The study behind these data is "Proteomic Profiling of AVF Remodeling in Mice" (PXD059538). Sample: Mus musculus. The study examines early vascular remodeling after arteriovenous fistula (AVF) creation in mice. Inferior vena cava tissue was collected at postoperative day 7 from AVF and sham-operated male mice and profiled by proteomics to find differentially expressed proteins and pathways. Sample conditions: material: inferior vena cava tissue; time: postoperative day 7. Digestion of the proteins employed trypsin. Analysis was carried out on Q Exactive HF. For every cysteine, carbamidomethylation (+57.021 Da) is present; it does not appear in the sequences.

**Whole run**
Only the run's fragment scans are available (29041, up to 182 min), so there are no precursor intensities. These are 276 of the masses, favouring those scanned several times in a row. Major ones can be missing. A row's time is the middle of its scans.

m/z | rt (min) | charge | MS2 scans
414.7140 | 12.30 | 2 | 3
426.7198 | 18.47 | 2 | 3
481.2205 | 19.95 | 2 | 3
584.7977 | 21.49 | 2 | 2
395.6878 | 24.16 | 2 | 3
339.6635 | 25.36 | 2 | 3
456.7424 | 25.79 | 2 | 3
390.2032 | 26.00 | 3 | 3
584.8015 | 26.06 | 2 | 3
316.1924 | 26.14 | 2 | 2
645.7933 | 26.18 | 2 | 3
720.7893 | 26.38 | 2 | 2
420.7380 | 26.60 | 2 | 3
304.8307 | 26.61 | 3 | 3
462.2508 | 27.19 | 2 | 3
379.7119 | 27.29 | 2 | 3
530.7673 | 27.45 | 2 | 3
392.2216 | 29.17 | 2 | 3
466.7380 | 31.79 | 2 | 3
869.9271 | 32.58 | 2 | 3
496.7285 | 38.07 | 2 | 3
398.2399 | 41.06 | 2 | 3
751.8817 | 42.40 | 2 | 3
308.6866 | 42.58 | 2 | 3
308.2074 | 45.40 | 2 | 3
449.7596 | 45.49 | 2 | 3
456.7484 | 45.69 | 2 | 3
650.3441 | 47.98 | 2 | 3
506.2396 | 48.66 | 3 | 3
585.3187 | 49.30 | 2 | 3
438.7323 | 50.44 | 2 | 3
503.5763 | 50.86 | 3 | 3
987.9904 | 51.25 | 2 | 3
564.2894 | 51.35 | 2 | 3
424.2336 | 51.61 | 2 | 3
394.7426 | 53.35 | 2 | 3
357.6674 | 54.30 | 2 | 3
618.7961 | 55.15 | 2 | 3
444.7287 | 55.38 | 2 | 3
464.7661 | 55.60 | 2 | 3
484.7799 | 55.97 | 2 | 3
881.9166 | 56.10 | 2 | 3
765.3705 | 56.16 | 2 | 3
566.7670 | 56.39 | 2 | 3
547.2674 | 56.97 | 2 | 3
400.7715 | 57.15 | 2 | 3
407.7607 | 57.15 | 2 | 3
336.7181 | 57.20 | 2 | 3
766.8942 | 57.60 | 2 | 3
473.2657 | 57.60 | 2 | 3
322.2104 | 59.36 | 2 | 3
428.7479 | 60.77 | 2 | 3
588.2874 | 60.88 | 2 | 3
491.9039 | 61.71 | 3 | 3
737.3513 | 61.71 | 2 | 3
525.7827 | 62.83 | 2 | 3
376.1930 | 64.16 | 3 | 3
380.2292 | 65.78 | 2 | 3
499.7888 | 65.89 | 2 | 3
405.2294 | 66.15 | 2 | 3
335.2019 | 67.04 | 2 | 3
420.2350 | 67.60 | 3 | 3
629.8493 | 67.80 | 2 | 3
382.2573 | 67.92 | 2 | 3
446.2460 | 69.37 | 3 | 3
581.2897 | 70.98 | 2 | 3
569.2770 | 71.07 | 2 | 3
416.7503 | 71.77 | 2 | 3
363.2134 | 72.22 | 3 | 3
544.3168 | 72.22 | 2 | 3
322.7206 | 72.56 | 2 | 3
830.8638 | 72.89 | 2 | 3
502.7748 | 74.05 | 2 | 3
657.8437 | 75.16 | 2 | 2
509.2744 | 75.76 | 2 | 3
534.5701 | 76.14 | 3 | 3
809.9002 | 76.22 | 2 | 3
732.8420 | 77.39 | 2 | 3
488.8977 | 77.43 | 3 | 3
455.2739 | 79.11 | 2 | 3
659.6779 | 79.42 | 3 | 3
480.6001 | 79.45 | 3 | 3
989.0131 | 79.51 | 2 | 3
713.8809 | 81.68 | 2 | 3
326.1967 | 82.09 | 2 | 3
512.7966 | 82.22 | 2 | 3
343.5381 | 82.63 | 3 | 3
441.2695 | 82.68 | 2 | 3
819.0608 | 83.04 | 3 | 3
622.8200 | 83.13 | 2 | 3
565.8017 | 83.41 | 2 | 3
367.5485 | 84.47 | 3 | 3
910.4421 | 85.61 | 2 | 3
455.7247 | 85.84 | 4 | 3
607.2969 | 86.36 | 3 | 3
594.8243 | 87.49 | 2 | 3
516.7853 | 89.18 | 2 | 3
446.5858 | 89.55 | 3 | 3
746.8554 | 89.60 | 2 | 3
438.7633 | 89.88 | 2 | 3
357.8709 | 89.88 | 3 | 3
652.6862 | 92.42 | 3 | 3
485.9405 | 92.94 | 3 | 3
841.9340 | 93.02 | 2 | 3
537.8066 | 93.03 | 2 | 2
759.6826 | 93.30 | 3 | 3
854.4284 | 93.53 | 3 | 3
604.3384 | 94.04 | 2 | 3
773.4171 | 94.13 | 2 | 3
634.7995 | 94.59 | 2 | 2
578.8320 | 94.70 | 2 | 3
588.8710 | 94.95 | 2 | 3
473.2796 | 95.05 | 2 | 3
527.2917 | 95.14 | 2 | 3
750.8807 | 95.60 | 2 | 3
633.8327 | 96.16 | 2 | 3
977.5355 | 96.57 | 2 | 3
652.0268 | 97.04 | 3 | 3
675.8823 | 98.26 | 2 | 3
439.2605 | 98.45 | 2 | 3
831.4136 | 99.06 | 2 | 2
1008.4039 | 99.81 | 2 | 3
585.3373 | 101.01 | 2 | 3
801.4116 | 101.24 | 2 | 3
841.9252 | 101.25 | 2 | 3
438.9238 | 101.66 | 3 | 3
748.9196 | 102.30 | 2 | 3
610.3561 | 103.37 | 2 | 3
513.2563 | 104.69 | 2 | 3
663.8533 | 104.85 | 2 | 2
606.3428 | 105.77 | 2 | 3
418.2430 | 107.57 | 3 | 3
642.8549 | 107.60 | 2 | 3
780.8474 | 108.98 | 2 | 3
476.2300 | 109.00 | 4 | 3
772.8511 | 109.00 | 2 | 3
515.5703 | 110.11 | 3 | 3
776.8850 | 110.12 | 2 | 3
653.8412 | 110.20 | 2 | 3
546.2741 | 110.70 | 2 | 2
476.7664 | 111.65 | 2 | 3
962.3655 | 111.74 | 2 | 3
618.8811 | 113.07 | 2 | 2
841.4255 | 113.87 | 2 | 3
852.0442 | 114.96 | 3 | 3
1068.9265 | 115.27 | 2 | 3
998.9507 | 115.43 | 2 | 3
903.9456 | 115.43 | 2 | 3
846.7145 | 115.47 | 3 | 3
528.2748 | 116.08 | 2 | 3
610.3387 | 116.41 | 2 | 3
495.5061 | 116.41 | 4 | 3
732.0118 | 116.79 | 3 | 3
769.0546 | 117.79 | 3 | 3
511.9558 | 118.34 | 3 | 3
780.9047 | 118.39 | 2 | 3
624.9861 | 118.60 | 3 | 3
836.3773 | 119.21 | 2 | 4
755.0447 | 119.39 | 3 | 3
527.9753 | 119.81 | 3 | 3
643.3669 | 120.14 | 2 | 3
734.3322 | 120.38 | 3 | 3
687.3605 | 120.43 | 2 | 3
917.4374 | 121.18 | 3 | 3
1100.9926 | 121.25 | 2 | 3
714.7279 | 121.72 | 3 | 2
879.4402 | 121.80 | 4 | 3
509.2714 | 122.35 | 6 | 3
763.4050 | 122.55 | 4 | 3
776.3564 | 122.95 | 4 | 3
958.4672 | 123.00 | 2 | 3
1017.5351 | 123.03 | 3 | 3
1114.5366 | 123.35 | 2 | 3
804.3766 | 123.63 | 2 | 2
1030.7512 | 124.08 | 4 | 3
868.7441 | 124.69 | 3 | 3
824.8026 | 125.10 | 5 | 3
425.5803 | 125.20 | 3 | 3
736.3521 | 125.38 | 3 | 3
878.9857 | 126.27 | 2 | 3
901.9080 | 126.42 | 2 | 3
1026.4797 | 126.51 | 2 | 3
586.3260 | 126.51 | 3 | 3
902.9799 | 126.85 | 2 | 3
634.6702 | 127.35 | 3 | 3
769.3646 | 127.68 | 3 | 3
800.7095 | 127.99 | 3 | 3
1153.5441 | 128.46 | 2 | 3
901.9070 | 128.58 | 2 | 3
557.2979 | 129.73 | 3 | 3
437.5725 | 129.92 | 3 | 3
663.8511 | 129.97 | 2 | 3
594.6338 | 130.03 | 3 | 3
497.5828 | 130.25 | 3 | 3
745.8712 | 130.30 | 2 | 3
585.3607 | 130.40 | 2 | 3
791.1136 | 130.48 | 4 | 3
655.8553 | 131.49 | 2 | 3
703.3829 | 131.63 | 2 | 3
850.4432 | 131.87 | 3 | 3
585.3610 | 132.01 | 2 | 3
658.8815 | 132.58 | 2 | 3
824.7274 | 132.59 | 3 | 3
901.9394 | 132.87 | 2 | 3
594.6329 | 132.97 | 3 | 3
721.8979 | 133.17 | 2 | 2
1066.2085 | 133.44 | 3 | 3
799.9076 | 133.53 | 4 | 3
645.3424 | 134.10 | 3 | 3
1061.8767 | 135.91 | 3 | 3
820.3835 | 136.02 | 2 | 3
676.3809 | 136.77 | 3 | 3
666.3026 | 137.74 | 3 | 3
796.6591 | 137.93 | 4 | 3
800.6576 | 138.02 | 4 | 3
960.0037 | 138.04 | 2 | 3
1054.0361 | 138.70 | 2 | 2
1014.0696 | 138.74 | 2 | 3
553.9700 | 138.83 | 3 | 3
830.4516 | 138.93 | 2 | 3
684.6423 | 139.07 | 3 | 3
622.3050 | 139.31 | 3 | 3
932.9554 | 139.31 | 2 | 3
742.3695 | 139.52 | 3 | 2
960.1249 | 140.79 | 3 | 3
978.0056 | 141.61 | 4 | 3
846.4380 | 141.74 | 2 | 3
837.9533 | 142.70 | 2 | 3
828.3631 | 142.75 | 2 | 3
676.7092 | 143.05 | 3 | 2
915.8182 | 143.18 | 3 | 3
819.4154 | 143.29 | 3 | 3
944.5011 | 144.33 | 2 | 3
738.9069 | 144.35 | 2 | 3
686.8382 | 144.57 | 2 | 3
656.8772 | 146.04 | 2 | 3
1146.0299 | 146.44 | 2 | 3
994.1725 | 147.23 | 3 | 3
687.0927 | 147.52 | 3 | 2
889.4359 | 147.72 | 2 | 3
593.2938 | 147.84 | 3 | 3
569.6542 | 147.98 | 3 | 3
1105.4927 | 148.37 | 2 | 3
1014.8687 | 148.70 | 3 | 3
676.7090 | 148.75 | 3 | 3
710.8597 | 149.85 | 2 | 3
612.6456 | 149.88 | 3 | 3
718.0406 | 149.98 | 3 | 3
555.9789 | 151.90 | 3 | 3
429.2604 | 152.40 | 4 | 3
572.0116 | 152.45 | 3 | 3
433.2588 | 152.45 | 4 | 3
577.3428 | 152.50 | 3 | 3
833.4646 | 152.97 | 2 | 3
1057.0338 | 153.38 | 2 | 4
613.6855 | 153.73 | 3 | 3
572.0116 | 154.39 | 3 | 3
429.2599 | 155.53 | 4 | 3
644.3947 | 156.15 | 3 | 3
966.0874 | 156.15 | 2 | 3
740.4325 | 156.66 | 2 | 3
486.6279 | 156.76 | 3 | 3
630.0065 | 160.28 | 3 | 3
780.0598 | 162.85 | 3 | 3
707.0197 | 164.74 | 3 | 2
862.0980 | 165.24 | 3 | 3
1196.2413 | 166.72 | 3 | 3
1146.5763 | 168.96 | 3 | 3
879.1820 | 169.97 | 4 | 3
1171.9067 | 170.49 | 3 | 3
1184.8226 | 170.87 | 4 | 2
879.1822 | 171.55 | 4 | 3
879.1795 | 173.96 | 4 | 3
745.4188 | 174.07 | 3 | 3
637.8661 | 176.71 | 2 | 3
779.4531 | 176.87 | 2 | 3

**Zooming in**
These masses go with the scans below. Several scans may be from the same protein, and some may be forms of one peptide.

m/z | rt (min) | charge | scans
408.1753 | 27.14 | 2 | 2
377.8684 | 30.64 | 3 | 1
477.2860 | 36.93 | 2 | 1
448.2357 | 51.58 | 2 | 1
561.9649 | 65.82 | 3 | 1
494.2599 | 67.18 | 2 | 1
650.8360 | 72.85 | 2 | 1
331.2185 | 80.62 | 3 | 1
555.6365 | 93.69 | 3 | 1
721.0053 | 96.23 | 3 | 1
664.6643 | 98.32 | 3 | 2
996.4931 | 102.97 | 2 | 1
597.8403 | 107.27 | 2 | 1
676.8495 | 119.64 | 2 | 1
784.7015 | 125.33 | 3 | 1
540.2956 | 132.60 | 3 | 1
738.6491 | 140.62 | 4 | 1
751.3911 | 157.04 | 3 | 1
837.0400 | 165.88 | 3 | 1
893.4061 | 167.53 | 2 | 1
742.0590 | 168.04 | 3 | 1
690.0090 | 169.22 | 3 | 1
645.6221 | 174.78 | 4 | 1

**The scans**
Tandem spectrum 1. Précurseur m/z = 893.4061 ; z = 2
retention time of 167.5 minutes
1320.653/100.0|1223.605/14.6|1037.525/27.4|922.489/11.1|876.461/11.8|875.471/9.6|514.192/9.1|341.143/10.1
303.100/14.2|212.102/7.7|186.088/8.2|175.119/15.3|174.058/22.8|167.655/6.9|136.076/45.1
Assigned peaks: 175.119: y1 +R, 922.489: y8, 1037.525: y9 +D, 1223.605: y10 +W, 1320.653: y11 +P, 174.058: b1 +[Acetyl]-M, 303.100: b2 +E, 514.192: int. PWDD, 136.076: imm. Y
Possible peptides:
1) [Acetyl]-MEYPWDDLTLAFSR - 0.90
Protein: Trimeric intracellular cation channel type B (Tmem38b, Q9DAV9)

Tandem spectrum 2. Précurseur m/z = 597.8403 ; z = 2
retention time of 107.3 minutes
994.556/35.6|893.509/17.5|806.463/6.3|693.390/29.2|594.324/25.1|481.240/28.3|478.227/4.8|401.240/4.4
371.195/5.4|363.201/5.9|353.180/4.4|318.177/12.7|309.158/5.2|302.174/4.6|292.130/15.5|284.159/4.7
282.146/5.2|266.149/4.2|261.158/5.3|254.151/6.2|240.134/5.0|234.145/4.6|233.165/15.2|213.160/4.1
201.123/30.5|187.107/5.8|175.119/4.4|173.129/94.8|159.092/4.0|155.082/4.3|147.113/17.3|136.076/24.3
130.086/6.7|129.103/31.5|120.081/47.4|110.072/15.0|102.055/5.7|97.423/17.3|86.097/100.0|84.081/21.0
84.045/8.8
Assigned peaks: 147.113: y1 +K, 261.158: y2 +N, 318.177: y3 +G, 481.240: y4 +Y, 594.324: y5 +L, 693.390: y6 +V, 893.509: y8 +SL, 994.556: y9 +T, 201.123: b2 +SL, 302.174: b3 +T, 129.103: y1-H2O, 130.086: y1-NH3, 284.159: b3-H2O, 371.195: b4-H2O, 173.129: a2, 213.160: int. LV, 401.240: int. TSLV, 84.081: imm. K-NH3, 86.097: imm. L/I, 136.076: imm. Y
Possible peptides:
1) SLTSLVLYGNK - 0.99
Protein: Slit homolog 3 protein (Slit3, Q9WVB4)

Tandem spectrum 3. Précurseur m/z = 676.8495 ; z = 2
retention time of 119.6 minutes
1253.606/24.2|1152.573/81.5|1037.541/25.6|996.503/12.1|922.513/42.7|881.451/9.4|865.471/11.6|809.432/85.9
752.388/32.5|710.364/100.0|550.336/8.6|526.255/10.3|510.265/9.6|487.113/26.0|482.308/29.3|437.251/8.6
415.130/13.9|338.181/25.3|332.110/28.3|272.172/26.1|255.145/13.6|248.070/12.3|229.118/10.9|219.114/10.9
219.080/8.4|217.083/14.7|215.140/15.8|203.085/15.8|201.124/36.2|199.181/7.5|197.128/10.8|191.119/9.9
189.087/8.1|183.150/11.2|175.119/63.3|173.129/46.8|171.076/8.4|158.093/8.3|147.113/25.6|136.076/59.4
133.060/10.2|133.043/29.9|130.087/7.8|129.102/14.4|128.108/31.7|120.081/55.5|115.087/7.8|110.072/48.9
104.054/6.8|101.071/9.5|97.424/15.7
Assigned peaks: 175.119: y1 +R, 338.181: y2 +Y, 437.251: y3 +V, 550.336: y4 +L, 710.364: y5 +C, 809.432: y6 +V, 922.513: y7 +L, 1037.541: y8 +D, 1152.573: y9 +D, 1253.606: y10 +T, 201.124: b2 +VT, 158.093: y1-NH3, 510.265: y8-H2O++, 526.255: b5-H2O, 173.129: a2, 189.087: int. TD-CO, 217.083: int. TD, 229.118: int. DL, 332.110: int. TDD, 133.043: imm. C(cam), 136.076: imm. Y
Possible peptides:
1) VTDDLVCLVYR - 0.99
Protein: Signal recognition particle 9 kDa protein (Srp9, P49962)

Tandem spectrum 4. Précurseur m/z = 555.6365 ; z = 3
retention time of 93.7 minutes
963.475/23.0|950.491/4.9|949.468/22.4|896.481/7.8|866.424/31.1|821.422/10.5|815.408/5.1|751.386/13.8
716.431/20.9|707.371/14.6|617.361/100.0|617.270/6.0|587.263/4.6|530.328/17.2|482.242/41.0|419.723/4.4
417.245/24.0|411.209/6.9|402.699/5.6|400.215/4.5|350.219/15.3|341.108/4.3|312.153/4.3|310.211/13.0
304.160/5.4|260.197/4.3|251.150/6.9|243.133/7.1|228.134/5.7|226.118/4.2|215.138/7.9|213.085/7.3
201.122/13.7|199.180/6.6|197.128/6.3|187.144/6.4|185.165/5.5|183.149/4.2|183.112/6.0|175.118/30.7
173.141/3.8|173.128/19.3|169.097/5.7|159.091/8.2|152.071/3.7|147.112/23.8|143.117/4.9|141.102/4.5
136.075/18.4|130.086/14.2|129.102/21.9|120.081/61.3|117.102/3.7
Assigned peaks: 175.118: y1 +R, 304.160: y2 +E, 417.245: y3 +I, 530.328: y4 +I, 617.361: y5 +S, 716.431: y6 +V, 350.219: b3 +VLH, 707.371: b6 +LED, 821.422: b7 +N, 411.209: b7++, 949.468: b8 +Q, 400.215: y3-NH3, 402.699: b7-NH3++, 185.165: a2
Possible peptides:
1) VLHLEDNQVSIIER - 0.99
Protein: Slit homolog 3 protein (Slit3, Q9WVB4)

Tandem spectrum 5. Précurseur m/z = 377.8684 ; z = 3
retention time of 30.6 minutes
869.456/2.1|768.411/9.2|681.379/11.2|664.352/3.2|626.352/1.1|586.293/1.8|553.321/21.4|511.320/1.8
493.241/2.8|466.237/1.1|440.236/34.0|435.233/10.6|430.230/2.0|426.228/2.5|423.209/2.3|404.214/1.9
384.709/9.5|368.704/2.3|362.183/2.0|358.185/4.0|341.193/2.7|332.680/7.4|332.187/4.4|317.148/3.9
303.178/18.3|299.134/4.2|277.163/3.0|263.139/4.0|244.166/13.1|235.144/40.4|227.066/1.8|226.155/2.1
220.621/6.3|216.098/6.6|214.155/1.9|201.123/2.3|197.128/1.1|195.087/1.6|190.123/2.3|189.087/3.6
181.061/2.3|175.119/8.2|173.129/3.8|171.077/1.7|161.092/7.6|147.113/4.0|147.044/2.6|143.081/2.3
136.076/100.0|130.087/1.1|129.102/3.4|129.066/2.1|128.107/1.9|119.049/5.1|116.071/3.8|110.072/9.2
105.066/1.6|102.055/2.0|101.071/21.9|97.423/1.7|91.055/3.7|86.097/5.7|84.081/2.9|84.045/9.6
Assigned peaks: 175.119: y1 +R, 303.178: y3 +GA, 440.236: y4 +H, 220.621: y4++, 553.321: y5 +I, 277.163: y5++, 681.379: y6 +Q, 341.193: y6++, 768.411: y7 +S, 384.709: y7++, 869.456: y8 +T, 435.233: y8++, 263.139: b2 +YV, 423.209: y4-NH3, 664.352: y6-NH3, 332.680: y6-NH3++, 426.228: y8-H2O++, 235.144: a2, 129.066: int. GA, 161.092: int. TS-CO, 171.077: int. TS-H2O, 173.129: int. VT-CO, 189.087: int. TS, 195.087: int. HG, 201.123: int. VT, 216.098: int. SQ, 299.134: int. TSQ-H2O, 317.148: int. TSQ, 430.230: int. TSQI, 466.237: int. SQIH, 84.045: imm. Q-NH3, 86.097: imm. L/I, 101.071: imm. Q, 110.072: imm. H, 136.076: imm. Y
Possible peptides:
1) YVTSQIHGAR - 0.90

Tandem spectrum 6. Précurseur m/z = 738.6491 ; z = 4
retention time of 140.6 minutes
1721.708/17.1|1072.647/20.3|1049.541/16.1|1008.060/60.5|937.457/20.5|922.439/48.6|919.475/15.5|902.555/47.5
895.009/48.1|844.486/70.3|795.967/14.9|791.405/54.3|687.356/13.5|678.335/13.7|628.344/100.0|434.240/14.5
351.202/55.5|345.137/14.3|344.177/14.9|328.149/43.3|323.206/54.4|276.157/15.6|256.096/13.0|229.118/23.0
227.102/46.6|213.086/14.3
Assigned peaks: 276.157: y2 +EK, 902.555: y8, 1072.647: y10 +AV, 795.967: y16++, 844.486: y17++ +P, 895.009: y18++ +T, 1008.060: y20++ +PE, 345.137: b4, 937.457: b10, 256.096: b3-H2O, 328.149: int. PET, 351.202: int. PGPV
Possible peptides:
1) GESALEPGPVPETPAGGPVHAVTVVTLLEK - 0.90
Protein: Caveolae-associated protein 3 (Cavin3, Q91VJ2)

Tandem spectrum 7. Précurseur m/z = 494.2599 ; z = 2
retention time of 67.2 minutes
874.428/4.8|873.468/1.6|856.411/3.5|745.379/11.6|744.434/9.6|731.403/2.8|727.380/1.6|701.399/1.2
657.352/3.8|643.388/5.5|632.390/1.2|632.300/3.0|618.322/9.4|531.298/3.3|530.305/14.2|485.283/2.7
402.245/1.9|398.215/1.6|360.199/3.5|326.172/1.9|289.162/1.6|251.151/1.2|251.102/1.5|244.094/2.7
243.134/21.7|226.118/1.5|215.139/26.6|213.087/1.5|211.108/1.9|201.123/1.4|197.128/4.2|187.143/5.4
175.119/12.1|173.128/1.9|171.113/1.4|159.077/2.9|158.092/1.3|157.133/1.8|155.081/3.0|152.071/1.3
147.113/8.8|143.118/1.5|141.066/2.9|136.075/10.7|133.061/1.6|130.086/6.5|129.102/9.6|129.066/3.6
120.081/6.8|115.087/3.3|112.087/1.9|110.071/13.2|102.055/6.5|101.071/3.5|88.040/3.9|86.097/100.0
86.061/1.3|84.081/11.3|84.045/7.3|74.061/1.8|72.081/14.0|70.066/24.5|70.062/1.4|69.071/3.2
Assigned peaks: none made
Possible peptides: not identified

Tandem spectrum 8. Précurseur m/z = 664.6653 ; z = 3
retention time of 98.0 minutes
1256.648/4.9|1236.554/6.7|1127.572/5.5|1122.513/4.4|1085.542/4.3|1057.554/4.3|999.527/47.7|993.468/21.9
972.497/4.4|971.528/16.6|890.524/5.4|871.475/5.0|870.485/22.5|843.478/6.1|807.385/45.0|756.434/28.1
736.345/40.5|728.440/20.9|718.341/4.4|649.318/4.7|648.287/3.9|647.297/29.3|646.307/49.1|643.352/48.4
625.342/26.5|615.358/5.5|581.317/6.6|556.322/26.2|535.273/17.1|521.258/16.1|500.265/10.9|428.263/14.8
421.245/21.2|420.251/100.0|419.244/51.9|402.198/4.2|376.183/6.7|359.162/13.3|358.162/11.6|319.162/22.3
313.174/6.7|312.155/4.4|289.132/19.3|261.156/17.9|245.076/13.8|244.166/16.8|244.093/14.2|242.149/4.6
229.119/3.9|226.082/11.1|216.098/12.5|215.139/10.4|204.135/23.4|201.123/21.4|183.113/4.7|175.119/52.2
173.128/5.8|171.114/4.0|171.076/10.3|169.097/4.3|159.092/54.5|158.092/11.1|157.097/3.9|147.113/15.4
Assigned peaks: 147.113: y1 +K, 204.135: y2 +G, 319.162: y3 +D, 521.258: y5 +TT, 649.318: y6 +Q, 736.345: y7 +S, 807.385: y8 +A, 993.468: y9 +W, 1122.513: y10 +E, 1236.554: y11 +N, 158.092: b3++ +RSA, 428.263: b4 +L, 556.322: b5 +Q, 643.352: b6 +S, 756.434: b7 +I, 870.485: b8 +N, 999.527: b9 +E, 500.265: b9++, 1256.648: b11 +WA, 402.198: y4-H2O, 718.341: y7-H2O, 625.342: b6-H2O, 313.174: b6-H2O++, 615.358: a6, 728.440: a7, 971.528: a9, 173.128: int. SI-CO, 183.113: int. SI-H2O, 201.123: int. SI, 216.098: int. QS, 226.082: int. NE-H2O, 242.149: int. LQ, 244.093: int. NE, 159.092: imm. W
Possible peptides:
1) RSALQSINEWASQTTDGK - 0.99
Protein: Serpin H1 (Serpinh1, P19324)

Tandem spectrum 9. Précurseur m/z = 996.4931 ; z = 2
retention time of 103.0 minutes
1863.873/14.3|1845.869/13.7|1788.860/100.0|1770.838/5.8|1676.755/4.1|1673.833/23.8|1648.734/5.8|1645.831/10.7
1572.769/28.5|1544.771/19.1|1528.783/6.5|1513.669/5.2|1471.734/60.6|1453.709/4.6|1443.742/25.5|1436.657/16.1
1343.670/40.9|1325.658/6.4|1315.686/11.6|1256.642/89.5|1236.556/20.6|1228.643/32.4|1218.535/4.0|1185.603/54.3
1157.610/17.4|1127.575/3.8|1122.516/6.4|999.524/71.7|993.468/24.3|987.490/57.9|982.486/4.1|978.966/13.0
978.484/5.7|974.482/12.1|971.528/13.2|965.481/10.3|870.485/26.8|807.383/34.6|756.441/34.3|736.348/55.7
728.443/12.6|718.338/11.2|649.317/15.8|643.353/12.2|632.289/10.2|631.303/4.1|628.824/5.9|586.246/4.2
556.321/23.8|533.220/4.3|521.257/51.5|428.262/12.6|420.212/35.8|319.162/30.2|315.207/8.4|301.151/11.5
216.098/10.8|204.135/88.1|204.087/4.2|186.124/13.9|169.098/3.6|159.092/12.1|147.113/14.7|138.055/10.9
The same neutral mass as scan 8, at another charge, but 5 min later. Recurring here: that scan's y3, y5, y6, y7, y8, y9, y10 and y11.
Assigned peaks: 147.113: y1 +K, 204.135: y2 +G, 319.162: y3 +D, 420.212: y4 +T, 521.257: y5 +T, 649.317: y6 +Q, 736.348: y7 +S, 807.383: y8 +A, 993.468: y9 +W, 1122.516: y10 +E, 1236.556: y11 +N, 1436.657: y13 +SI, 428.262: b4, 556.321: b5 +Q, 643.353: b6 +S, 756.441: b7 +I, 870.485: b8 +N, 999.524: b9 +E, 1185.603: b10 +W, 1256.642: b11 +A, 628.824: b11++, 1343.670: b12 +S, 1471.734: b13 +Q, 1572.769: b14 +T, 1673.833: b15 +T, 1788.860: b16 +D, 1845.869: b17 +G, 186.124: y2-H2O, 301.151: y3-H2O, 631.303: y6-H2O, 632.289: y6-NH3, 718.338: y7-H2O, 1218.535: y11-H2O, 1325.658: b12-H2O, 1453.709: b13-H2O, 1770.838: b16-H2O, 728.443: a7, 971.528: a9, 1157.610: a10, 1228.643: a11, 1315.686: a12, 1443.742: a13, 1645.831: a15, 987.490: p-H2O++, 216.098: int. QS, 159.092: imm. W
Possible peptides:
1) RSALQSINEWASQTTDGK - 0.99
Protein: Serpin H1 (Serpinh1, P19324)

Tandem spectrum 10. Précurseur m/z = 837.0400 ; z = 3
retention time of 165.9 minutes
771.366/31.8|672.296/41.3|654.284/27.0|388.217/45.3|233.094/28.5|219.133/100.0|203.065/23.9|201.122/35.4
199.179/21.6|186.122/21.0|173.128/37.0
Assigned peaks: 219.133: y2 +TV, 203.065: b2 +DS, 672.296: b7, 771.366: b8 +V, 201.122: y2-H2O, 654.284: b7-H2O, 233.094: int. MT
Possible peptides:
1) DSGQQGVVNFSYDDFIQCVMTV - 0.60
Protein: Sorcin (Sri, Q6P069), if the peptide is right

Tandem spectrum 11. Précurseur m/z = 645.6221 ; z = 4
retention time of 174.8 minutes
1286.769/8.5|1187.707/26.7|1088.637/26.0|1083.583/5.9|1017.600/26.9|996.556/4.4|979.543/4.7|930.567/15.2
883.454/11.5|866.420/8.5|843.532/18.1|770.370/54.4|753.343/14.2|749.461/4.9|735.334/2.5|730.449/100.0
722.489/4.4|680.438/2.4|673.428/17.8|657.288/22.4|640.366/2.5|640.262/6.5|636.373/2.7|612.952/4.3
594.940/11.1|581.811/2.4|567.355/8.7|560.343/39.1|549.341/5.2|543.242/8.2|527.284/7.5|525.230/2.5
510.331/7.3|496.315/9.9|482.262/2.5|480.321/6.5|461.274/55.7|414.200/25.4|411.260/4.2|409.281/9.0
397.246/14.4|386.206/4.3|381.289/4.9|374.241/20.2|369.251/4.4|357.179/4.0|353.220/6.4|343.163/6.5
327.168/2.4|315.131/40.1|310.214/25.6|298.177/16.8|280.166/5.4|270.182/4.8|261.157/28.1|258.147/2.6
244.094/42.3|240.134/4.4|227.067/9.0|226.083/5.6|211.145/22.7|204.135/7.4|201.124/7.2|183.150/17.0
Assigned peaks: 204.135: y2 +GK, 261.157: y3 +G, 374.241: y4 +L, 461.274: y5 +S, 560.343: y6 +V, 673.428: y7 +L, 730.449: y8 +G, 843.532: y9 +L, 930.567: y10 +S, 1017.600: y11 +S, 1088.637: y12 +A, 1187.707: y13 +V, 1286.769: y14 +V, 244.094: b2 +DQ, 315.131: b3 +A, 414.200: b4 +V, 543.242: b5 +E, 657.288: b6 +N, 770.370: b7 +I, 883.454: b8 +L, 226.083: b2-H2O, 227.067: b2-NH3, 525.230: b5-H2O, 640.262: b6-NH3, 753.343: b7-NH3, 386.206: a4, 183.150: int. PL-CO, 201.124: int. LS, 211.145: int. PL, 240.134: int. VAS-H2O, 258.147: int. VAS, 270.182: int. VVA, 280.166: int. LSP-H2O, 298.177: int. LSP, 310.214: int. PLV, 343.163: int. VEN, 357.179: int. ENI, 397.246: int. SPLV, 409.281: int. PLVV, 411.260: int. LLSP, 480.321: int. PLVVA, 567.355: int. PLVVAS
Possible peptides:
1) DQAVENILLSPLVVASSLGLVSLGGK - 0.99
Protein: Serpin H1 (Serpinh1, P19324)

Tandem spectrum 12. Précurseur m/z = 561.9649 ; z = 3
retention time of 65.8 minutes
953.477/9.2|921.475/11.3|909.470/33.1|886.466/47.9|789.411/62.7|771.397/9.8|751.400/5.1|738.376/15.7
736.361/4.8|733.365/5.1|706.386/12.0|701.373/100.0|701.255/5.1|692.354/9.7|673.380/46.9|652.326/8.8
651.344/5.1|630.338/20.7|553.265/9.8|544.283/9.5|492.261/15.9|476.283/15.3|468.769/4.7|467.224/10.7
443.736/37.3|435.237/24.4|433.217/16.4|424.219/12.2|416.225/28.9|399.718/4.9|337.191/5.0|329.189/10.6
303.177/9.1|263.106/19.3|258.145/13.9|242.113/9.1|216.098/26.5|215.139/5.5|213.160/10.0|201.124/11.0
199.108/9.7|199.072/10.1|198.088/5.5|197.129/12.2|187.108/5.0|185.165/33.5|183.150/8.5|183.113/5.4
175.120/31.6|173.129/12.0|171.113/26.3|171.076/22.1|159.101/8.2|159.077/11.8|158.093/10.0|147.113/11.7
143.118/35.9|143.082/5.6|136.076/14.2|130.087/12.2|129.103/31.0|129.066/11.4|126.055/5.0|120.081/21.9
Assigned peaks: 175.120: y1 +R, 476.283: y4 +STL, 692.354: y6 +TD, 789.411: y7 +P, 886.466: y8 +P, 443.736: y8++, 492.261: y9++ +P, 329.189: b3 +TAR, 630.338: b6 +PFG, 701.373: b7 +A, 399.718: b8++ +P, 158.093: y1-NH3, 771.397: y7-H2O, 673.380: a7, 120.081: imm. F
Possible peptides:
1) TARPFGAPPPTDSTLR - 0.99
Protein: PDZ and LIM domain protein 7 (Pdlim7, Q3TJD7)

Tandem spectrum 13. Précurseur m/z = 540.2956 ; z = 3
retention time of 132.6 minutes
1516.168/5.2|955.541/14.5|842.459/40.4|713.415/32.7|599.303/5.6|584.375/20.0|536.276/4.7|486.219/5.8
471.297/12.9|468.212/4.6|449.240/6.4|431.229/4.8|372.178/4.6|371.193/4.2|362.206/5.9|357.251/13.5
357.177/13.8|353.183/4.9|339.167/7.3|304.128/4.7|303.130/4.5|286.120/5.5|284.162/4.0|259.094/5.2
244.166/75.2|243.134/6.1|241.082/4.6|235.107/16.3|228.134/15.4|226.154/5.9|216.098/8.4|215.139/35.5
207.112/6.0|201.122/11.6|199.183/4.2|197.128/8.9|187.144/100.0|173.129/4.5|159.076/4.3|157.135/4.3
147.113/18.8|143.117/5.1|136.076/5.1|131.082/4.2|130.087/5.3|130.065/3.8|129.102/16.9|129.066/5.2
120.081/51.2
Assigned peaks: 147.113: y1 +K, 244.166: y2 +P, 357.251: y3 +L, 471.297: y4 +N, 584.375: y5 +L, 713.415: y6 +E, 842.459: y7 +E, 955.541: y8 +I, 215.139: b2 +TL, 362.206: b3 +F, 449.240: b4 +S, 536.276: b5 +S, 129.102: y1-H2O, 130.087: y1-NH3, 226.154: y2-H2O, 197.128: b2-H2O, 431.229: b4-H2O, 187.144: a2, 207.112: int. FS-CO, 216.098: int. SQ, 228.134: int. LN, 235.107: int. FS, 241.082: int. EE-H2O, 243.134: int. IE, 259.094: int. EE, 303.130: int. SSQ, 339.167: int. ELN-H2O, 353.183: int. QIE-H2O, 357.177: int. ELN, 371.193: int. QIE, 372.178: int. IEE, 486.219: int. EELN, 120.081: imm. F
Possible peptides:
1) TLFSSQIEELNLPK - 0.99
Protein: a variant or close relative of Serine protease inhibitor A3K (Serpina3k, P07759)

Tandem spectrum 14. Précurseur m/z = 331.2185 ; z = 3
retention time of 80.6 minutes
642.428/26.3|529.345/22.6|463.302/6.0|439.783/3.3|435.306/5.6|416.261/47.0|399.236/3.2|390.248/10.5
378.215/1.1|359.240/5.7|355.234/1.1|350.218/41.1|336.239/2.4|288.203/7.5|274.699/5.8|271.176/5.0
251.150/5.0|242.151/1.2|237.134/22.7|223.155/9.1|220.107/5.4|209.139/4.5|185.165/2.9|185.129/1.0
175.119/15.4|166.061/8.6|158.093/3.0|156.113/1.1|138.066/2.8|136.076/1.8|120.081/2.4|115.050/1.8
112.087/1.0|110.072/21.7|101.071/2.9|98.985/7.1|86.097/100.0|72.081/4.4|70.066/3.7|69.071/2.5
Assigned peaks: 175.119: y1 +R, 288.203: y2 +L, 359.240: y3 +A, 416.261: y4 +G, 529.345: y5 +I, 642.428: y6 +I, 390.248: y7++ +H, 439.783: y8++ +V, 350.218: b3 +LVH, 463.302: b4 +I, 158.093: y1-NH3, 271.176: y2-NH3, 399.236: y4-NH3, 185.165: a2, 435.306: a4, 185.129: int. AL, 209.139: int. VH-CO, 223.155: int. HI-CO, 237.134: int. VH, 242.151: int. IGA, 251.150: int. HI, 355.234: int. IIGA, 72.081: imm. V, 86.097: imm. L/I, 110.072: imm. H, 112.087: imm. R-NH3
Possible peptides:
1) LVHIIGALR - 0.99
Protein: Transmembrane protein 43 (Tmem43, Q9DBS1)

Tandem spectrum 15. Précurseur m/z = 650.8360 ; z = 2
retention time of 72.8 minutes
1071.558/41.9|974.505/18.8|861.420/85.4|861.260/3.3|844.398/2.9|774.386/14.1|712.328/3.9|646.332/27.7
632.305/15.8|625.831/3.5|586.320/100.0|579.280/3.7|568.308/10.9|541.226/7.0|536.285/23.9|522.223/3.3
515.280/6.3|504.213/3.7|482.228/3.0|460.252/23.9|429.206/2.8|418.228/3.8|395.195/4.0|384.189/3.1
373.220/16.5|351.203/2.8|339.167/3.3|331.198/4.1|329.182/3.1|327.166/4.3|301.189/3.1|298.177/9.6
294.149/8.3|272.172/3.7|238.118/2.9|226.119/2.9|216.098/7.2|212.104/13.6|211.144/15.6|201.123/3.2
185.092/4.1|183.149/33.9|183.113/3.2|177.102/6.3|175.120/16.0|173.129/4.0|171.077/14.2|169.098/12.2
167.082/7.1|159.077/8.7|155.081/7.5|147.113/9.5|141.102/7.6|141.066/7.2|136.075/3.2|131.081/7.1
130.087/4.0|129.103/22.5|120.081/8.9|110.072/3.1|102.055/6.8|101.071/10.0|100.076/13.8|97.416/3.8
Assigned peaks: 175.120: y1 +R, 373.220: y3 +PT, 460.252: y4 +S, 646.332: y5 +W, 774.386: y6 +Q, 861.420: y7 +S, 974.505: y8 +I, 1071.558: y9 +P, 536.285: y9++, 159.077: b2 +AS, 327.166: b4 +AP, 844.398: y7-NH3, 141.066: b2-H2O, 212.104: b3-H2O, 131.081: a2, 141.102: int. AP-CO, 167.082: int. SP-H2O, 169.098: int. AP, 173.129: int. IS-CO, 183.113: int. IS-H2O, 183.149: int. PI-CO, 185.092: int. SP, 201.123: int. IS, 211.144: int. PI, 216.098: int. SQ, 298.177: int. PIS, 329.182: int. ISQ, 101.071: imm. Q
Possible peptides:
1) ASAPISQWSPTR - 0.99
Protein: Myc target protein 1 (Myct1, Q8R411)

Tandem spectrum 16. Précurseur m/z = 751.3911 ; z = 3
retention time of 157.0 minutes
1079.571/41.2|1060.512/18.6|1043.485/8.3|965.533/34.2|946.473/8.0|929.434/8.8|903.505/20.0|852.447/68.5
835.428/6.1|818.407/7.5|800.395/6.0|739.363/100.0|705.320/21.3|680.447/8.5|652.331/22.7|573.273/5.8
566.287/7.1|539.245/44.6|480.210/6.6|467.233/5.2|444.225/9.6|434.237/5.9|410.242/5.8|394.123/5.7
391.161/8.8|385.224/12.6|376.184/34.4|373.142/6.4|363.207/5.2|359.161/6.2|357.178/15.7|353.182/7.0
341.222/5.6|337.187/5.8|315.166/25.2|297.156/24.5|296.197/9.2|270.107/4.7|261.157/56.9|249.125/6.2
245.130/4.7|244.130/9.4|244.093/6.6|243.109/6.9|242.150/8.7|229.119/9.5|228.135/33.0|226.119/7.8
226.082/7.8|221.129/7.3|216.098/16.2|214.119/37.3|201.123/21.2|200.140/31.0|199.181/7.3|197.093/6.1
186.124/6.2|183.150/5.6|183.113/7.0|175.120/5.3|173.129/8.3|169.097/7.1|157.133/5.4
Assigned peaks: 261.157: y2 +NK, 376.184: y3 +D, 539.245: y4 +Y, 652.331: y5 +L, 739.363: y6 +S, 852.447: y7 +L, 965.533: y8 +L, 1079.571: y9 +N, 214.119: b2 +VN, 315.166: b3 +T, 705.320: b6 +FQD, 818.407: b7 +L, 946.473: b8 +Q, 1060.512: b9 +N, 244.130: y2-NH3, 359.161: y3-NH3, 835.428: y7-NH3, 197.093: b2-NH3, 297.156: b3-H2O, 444.225: b4-H2O, 573.273: b5-NH3, 800.395: b7-H2O, 929.434: b8-NH3, 1043.485: b9-NH3, 186.124: a2, 173.129: int. LS-CO, 183.113: int. LS-H2O, 200.140: int. NL-CO, 201.123: int. LS, 216.098: int. NT, 221.129: int. TF-CO, 228.135: int. NL, 229.119: int. DL, 242.150: int. LQ, 243.109: int. QN, 244.093: int. QD, 249.125: int. TF, 341.222: int. LNL, 357.178: int. QDL, 391.161: int. FQD
Possible peptides:
1) VNTFQDLQNLNLLSLYDNK - 0.99
Protein: Slit homolog 3 protein (Slit3, Q9WVB4)

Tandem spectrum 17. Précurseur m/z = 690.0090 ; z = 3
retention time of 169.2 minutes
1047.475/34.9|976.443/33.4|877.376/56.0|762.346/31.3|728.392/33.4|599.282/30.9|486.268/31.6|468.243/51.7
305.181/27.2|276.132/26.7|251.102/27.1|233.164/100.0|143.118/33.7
Assigned peaks: 305.181: y3 +TGK, 468.243: y4 +Y, 599.282: y5 +M, 762.346: y6 +Y, 877.376: y7 +D, 976.443: y8 +V, 1047.475: y9 +A, 728.392: b7-H2O, 233.164: a2, 276.132: int. FQ
Possible peptides:
1) FIGLESVFQAVDYMYTGK - 0.90
Protein: Prostaglandin reductase-3 (Ptgr3, Q8BGC4)

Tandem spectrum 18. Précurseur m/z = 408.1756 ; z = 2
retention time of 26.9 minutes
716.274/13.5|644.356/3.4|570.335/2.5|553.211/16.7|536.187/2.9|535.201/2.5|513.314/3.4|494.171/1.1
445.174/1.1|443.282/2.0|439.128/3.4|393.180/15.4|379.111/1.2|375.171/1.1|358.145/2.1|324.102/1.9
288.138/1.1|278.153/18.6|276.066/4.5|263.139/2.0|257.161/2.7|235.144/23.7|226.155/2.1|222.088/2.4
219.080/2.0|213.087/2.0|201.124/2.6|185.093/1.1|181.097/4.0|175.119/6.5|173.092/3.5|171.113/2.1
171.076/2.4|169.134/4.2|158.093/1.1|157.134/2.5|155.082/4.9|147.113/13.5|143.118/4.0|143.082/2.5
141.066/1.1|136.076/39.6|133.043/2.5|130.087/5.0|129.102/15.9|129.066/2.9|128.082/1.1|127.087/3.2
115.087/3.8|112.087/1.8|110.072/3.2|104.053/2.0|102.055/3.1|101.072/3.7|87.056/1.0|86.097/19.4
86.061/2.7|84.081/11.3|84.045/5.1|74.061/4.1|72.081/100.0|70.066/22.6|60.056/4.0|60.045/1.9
Assigned peaks: none made
Possible peptides: no peptide assigned

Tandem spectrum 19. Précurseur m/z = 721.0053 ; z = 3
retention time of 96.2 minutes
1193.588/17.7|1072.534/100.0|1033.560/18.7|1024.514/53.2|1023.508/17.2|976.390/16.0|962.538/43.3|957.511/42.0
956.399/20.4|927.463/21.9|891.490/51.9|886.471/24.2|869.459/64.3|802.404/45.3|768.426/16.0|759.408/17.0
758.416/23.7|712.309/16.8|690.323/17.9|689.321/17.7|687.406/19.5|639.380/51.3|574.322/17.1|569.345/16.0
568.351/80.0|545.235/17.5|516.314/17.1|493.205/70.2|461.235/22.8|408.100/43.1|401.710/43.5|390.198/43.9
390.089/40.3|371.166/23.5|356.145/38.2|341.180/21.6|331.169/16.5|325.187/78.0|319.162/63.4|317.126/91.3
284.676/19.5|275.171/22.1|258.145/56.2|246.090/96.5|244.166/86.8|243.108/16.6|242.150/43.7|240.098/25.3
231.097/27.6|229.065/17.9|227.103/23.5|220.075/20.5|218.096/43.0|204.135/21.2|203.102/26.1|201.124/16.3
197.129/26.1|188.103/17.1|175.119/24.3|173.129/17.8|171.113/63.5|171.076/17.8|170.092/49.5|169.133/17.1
Assigned peaks: 275.171: y2 +QK, 516.314: y4 +QI, 758.416: y6 +NQ, 886.471: y7 +Q, 957.511: y8 +A, 1072.534: y9 +D, 246.090: b2 +NM, 317.126: b3 +A, 545.235: b5 +LD, 976.390: b9, 258.145: y2-NH3, 229.065: b2-NH3, 218.096: a2, 371.166: int. QNQ
Possible peptides:
1) NMALDMGNEIDAQNQQIQK - 0.99
Protein: Synaptosomal-associated protein 23 (Snap23, O09044)

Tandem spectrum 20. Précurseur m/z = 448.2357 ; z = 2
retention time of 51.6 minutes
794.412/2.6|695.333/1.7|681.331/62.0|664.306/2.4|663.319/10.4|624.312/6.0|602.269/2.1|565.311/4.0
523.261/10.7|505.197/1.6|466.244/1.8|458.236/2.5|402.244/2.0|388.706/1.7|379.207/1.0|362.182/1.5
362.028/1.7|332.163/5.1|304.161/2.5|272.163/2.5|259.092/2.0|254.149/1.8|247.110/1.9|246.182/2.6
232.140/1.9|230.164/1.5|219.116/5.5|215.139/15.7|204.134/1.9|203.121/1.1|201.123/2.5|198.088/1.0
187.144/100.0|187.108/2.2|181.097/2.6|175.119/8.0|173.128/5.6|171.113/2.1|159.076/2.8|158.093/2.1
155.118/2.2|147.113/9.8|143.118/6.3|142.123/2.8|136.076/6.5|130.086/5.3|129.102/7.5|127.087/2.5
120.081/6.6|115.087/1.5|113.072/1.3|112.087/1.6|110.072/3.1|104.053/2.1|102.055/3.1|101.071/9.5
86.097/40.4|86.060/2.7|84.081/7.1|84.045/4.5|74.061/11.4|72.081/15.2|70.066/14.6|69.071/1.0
Assigned peaks: 175.119: y1 +R, 232.140: y2 +G, 379.207: y3 +F, 466.244: y4 +S, 523.261: y5 +G, 624.312: y6 +T, 681.331: y7 +G, 794.412: y8 +L, 215.139: b2 +TL, 272.163: b3 +G, 158.093: y1-NH3, 362.182: y3-NH3, 663.319: y7-H2O, 664.306: y7-NH3, 332.163: y7-H2O++, 388.706: y8-H2O++, 254.149: b3-H2O, 74.061: a1, 187.144: a2, 143.118: int. LG-CO, 159.076: int. GT, 171.113: int. LG, 86.097: imm. L/I, 112.087: imm. R-NH3, 120.081: imm. F
Possible peptides:
1) TLGTGSFGR - 0.99
Protein: cAMP-dependent protein kinase catalytic subunit alpha (Prkaca, P05132) (or a close relative)

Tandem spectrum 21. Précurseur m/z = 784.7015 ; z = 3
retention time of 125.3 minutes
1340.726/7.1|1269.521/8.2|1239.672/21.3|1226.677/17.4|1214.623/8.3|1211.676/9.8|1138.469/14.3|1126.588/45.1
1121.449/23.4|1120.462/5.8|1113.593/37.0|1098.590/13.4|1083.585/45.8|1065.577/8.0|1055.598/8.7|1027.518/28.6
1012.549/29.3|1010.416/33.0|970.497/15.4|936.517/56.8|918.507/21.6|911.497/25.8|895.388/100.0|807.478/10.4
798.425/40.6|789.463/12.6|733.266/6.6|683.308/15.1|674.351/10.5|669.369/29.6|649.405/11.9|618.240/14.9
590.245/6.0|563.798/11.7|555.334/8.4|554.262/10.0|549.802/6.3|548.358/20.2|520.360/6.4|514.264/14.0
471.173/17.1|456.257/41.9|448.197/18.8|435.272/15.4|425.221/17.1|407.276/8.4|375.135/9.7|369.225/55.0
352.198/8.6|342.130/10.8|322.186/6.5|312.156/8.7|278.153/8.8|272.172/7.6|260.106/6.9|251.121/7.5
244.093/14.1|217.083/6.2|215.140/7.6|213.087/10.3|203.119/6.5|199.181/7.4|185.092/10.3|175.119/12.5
Assigned peaks: 278.153: y2 +MK, 425.221: y3 +F, 554.262: y4 +E, 683.308: y5 +E, 895.388: y7 +PD, 448.197: y7++, 1010.416: y8 +D, 1138.469: y9 +Q, 1269.521: y10 +M, 435.272: b4, 548.358: b5 +L, 649.405: b6 +T, 807.478: b8 +GT, 936.517: b9 +E, 1083.585: b10 +F, 1214.623: b11 +M, 1120.462: y9-H2O, 1121.449: y9-NH3, 789.463: b8-H2O, 918.507: b9-H2O, 1065.577: b10-H2O, 199.181: a2, 407.276: a4, 520.360: a5, 185.092: int. DP-CO, 213.087: int. DP, 215.140: int. LT, 244.093: int. QD, 260.106: int. MQ, 322.186: int. LAH, 342.130: int. PDE, 352.198: int. HLT, 375.135: int. MQD, 471.173: int. PDEE, 618.240: int. PDEEF
Possible peptides:
1) ILAHLTGTEFMQDPDEEFMK - 0.99
Protein: PDZ and LIM domain protein 7 (Pdlim7, Q3TJD7)
Probably co-isolated: DTLTSRPAQGVITTLENVSPPR (3+, m/z 784.75): 175.119: y1, 217.083: b2, 272.172: y2, 369.225: y3, 456.257: y4, 669.369: y6, 674.351: b6, 911.497: y8, 970.497: b9, 1012.549: y9, 1027.518: b10, 1113.593: y10, 1126.588: b11, 1226.677: y11, 1239.672: b12, 1340.726: b13

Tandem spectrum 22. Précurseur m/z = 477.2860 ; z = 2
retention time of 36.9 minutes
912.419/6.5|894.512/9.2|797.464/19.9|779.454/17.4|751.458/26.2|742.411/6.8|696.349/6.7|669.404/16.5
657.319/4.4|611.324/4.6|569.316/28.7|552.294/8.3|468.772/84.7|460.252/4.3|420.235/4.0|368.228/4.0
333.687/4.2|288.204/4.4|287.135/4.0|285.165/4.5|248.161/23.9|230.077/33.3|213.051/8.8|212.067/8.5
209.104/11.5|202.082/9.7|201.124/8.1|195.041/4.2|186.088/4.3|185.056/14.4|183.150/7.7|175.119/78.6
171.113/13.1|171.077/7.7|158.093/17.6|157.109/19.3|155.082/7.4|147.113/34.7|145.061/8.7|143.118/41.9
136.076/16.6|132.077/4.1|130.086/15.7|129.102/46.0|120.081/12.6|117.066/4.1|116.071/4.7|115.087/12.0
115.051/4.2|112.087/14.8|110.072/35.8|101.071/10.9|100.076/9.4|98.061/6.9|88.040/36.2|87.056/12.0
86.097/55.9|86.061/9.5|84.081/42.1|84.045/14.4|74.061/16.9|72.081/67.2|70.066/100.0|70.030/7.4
Assigned peaks: 175.119: y1 +R, 288.204: y2 +I, 669.404: y7, 797.464: y8 +Q, 285.165: b2 +RQ, 569.316: b6, 333.687: b7++ +P, 779.454: b8 +I, 157.109: y1-H2O, 158.093: y1-NH3, 368.228: y3-NH3, 552.294: b6-NH3, 751.458: a8, 468.772: p-NH3++, 70.066: imm. P, 84.045: imm. Q-NH3, 86.097: imm. L/I, 101.071: imm. Q, 112.087: imm. R-NH3
Possible peptides:
1) RQGGLGPIR - 0.99
Protein: Peroxiredoxin-4 (Prdx4, O08807)

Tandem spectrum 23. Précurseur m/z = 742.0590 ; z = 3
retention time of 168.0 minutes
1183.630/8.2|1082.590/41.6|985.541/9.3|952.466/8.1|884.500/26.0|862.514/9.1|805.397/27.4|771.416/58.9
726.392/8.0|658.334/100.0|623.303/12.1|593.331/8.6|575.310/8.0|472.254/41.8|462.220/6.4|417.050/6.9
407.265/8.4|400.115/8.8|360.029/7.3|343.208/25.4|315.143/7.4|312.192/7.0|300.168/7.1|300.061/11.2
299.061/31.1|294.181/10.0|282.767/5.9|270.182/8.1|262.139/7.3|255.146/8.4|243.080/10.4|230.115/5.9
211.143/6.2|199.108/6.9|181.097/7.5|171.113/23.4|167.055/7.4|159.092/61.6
Assigned peaks: 343.208: y3 +APR, 472.254: y4 +E, 658.334: y5 +W, 771.416: y6 +L, 884.500: y7 +L, 985.541: y8 +T, 1082.590: y9 +P, 1183.630: y10 +T, 171.113: b2 +GL, 726.392: b6, 255.146: y2-NH3, 181.097: int. TP-H2O, 199.108: int. TP, 294.181: int. PTL-H2O, 312.192: int. PTL, 315.143: int. WQ, 159.092: imm. W
Possible peptides:
1) GLWQQLWETPTLLWEAPR - 0.99
Protein: Lipase maturation factor 2 (Lmf2, Q8C3X8)

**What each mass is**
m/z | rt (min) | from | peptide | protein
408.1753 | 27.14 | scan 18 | not assigned | -
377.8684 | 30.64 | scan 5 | YVTSQIHGAR | -
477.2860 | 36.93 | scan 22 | RQGGLGPIR | Prdx4
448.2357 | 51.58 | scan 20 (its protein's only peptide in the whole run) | TLGTGSFGR | Prkaca (or a close relative) (rests on one peptide)
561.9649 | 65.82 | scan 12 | TARPFGAPPPTDSTLR | Pdlim7
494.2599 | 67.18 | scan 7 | not assigned | -
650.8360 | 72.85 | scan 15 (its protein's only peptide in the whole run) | ASAPISQWSPTR | Myct1 (rests on one peptide)
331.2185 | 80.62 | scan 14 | LVHIIGALR | Tmem43
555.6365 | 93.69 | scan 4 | VLHLEDNQVSIIER | Slit3
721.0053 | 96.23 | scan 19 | NMALDMGNEIDAQNQQIQK | Snap23
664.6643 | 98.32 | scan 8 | RSALQSINEWASQTTDGK | Serpinh1
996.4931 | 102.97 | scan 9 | RSALQSINEWASQTTDGK | Serpinh1
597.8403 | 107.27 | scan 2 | SLTSLVLYGNK | Slit3
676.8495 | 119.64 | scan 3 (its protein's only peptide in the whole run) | VTDDLVCLVYR | Srp9 (rests on one peptide)
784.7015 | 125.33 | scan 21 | ILAHLTGTEFMQDPDEEFMK | Pdlim7
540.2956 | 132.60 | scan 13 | TLFSSQIEELNLPK | a variant or close relative of Serpina3k
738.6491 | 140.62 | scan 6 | GESALEPGPVPETPAGGPVHAVTVVTLLEK | Cavin3
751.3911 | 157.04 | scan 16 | VNTFQDLQNLNLLSLYDNK | Slit3
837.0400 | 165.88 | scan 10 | DSGQQGVVNFSYDDFIQCVMTV (uncertain) | Sri, if the peptide is right
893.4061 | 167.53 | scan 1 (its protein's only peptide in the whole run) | [Acetyl]-MEYPWDDLTLAFSR | Tmem38b (rests on one peptide)
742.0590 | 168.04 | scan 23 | GLWQQLWETPTLLWEAPR | Lmf2
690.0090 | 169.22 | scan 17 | FIGLESVFQAVDYMYTGK | Ptgr3
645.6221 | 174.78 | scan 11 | DQAVENILLSPLVVASSLGLVSLGGK | Serpinh1

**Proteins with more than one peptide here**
- Scans 2, 4 and 16: 3 peptides of Slit homolog 3 protein (Slit3, Q9WVB4). These scans cover residues 89-102, 356-366 and 396-414 of its 1523 residues.
- Scans 8, 9 and 11: 2 peptides of Serpin H1 (Serpinh1, P19324). These scans cover residues 60-85 and 166-183 of its 417 residues.
- Scans 12 and 21: 2 peptides of PDZ and LIM domain protein 7 (Pdlim7, Q3TJD7). These scans cover residues 115-130 and 169-188 of its 457 residues.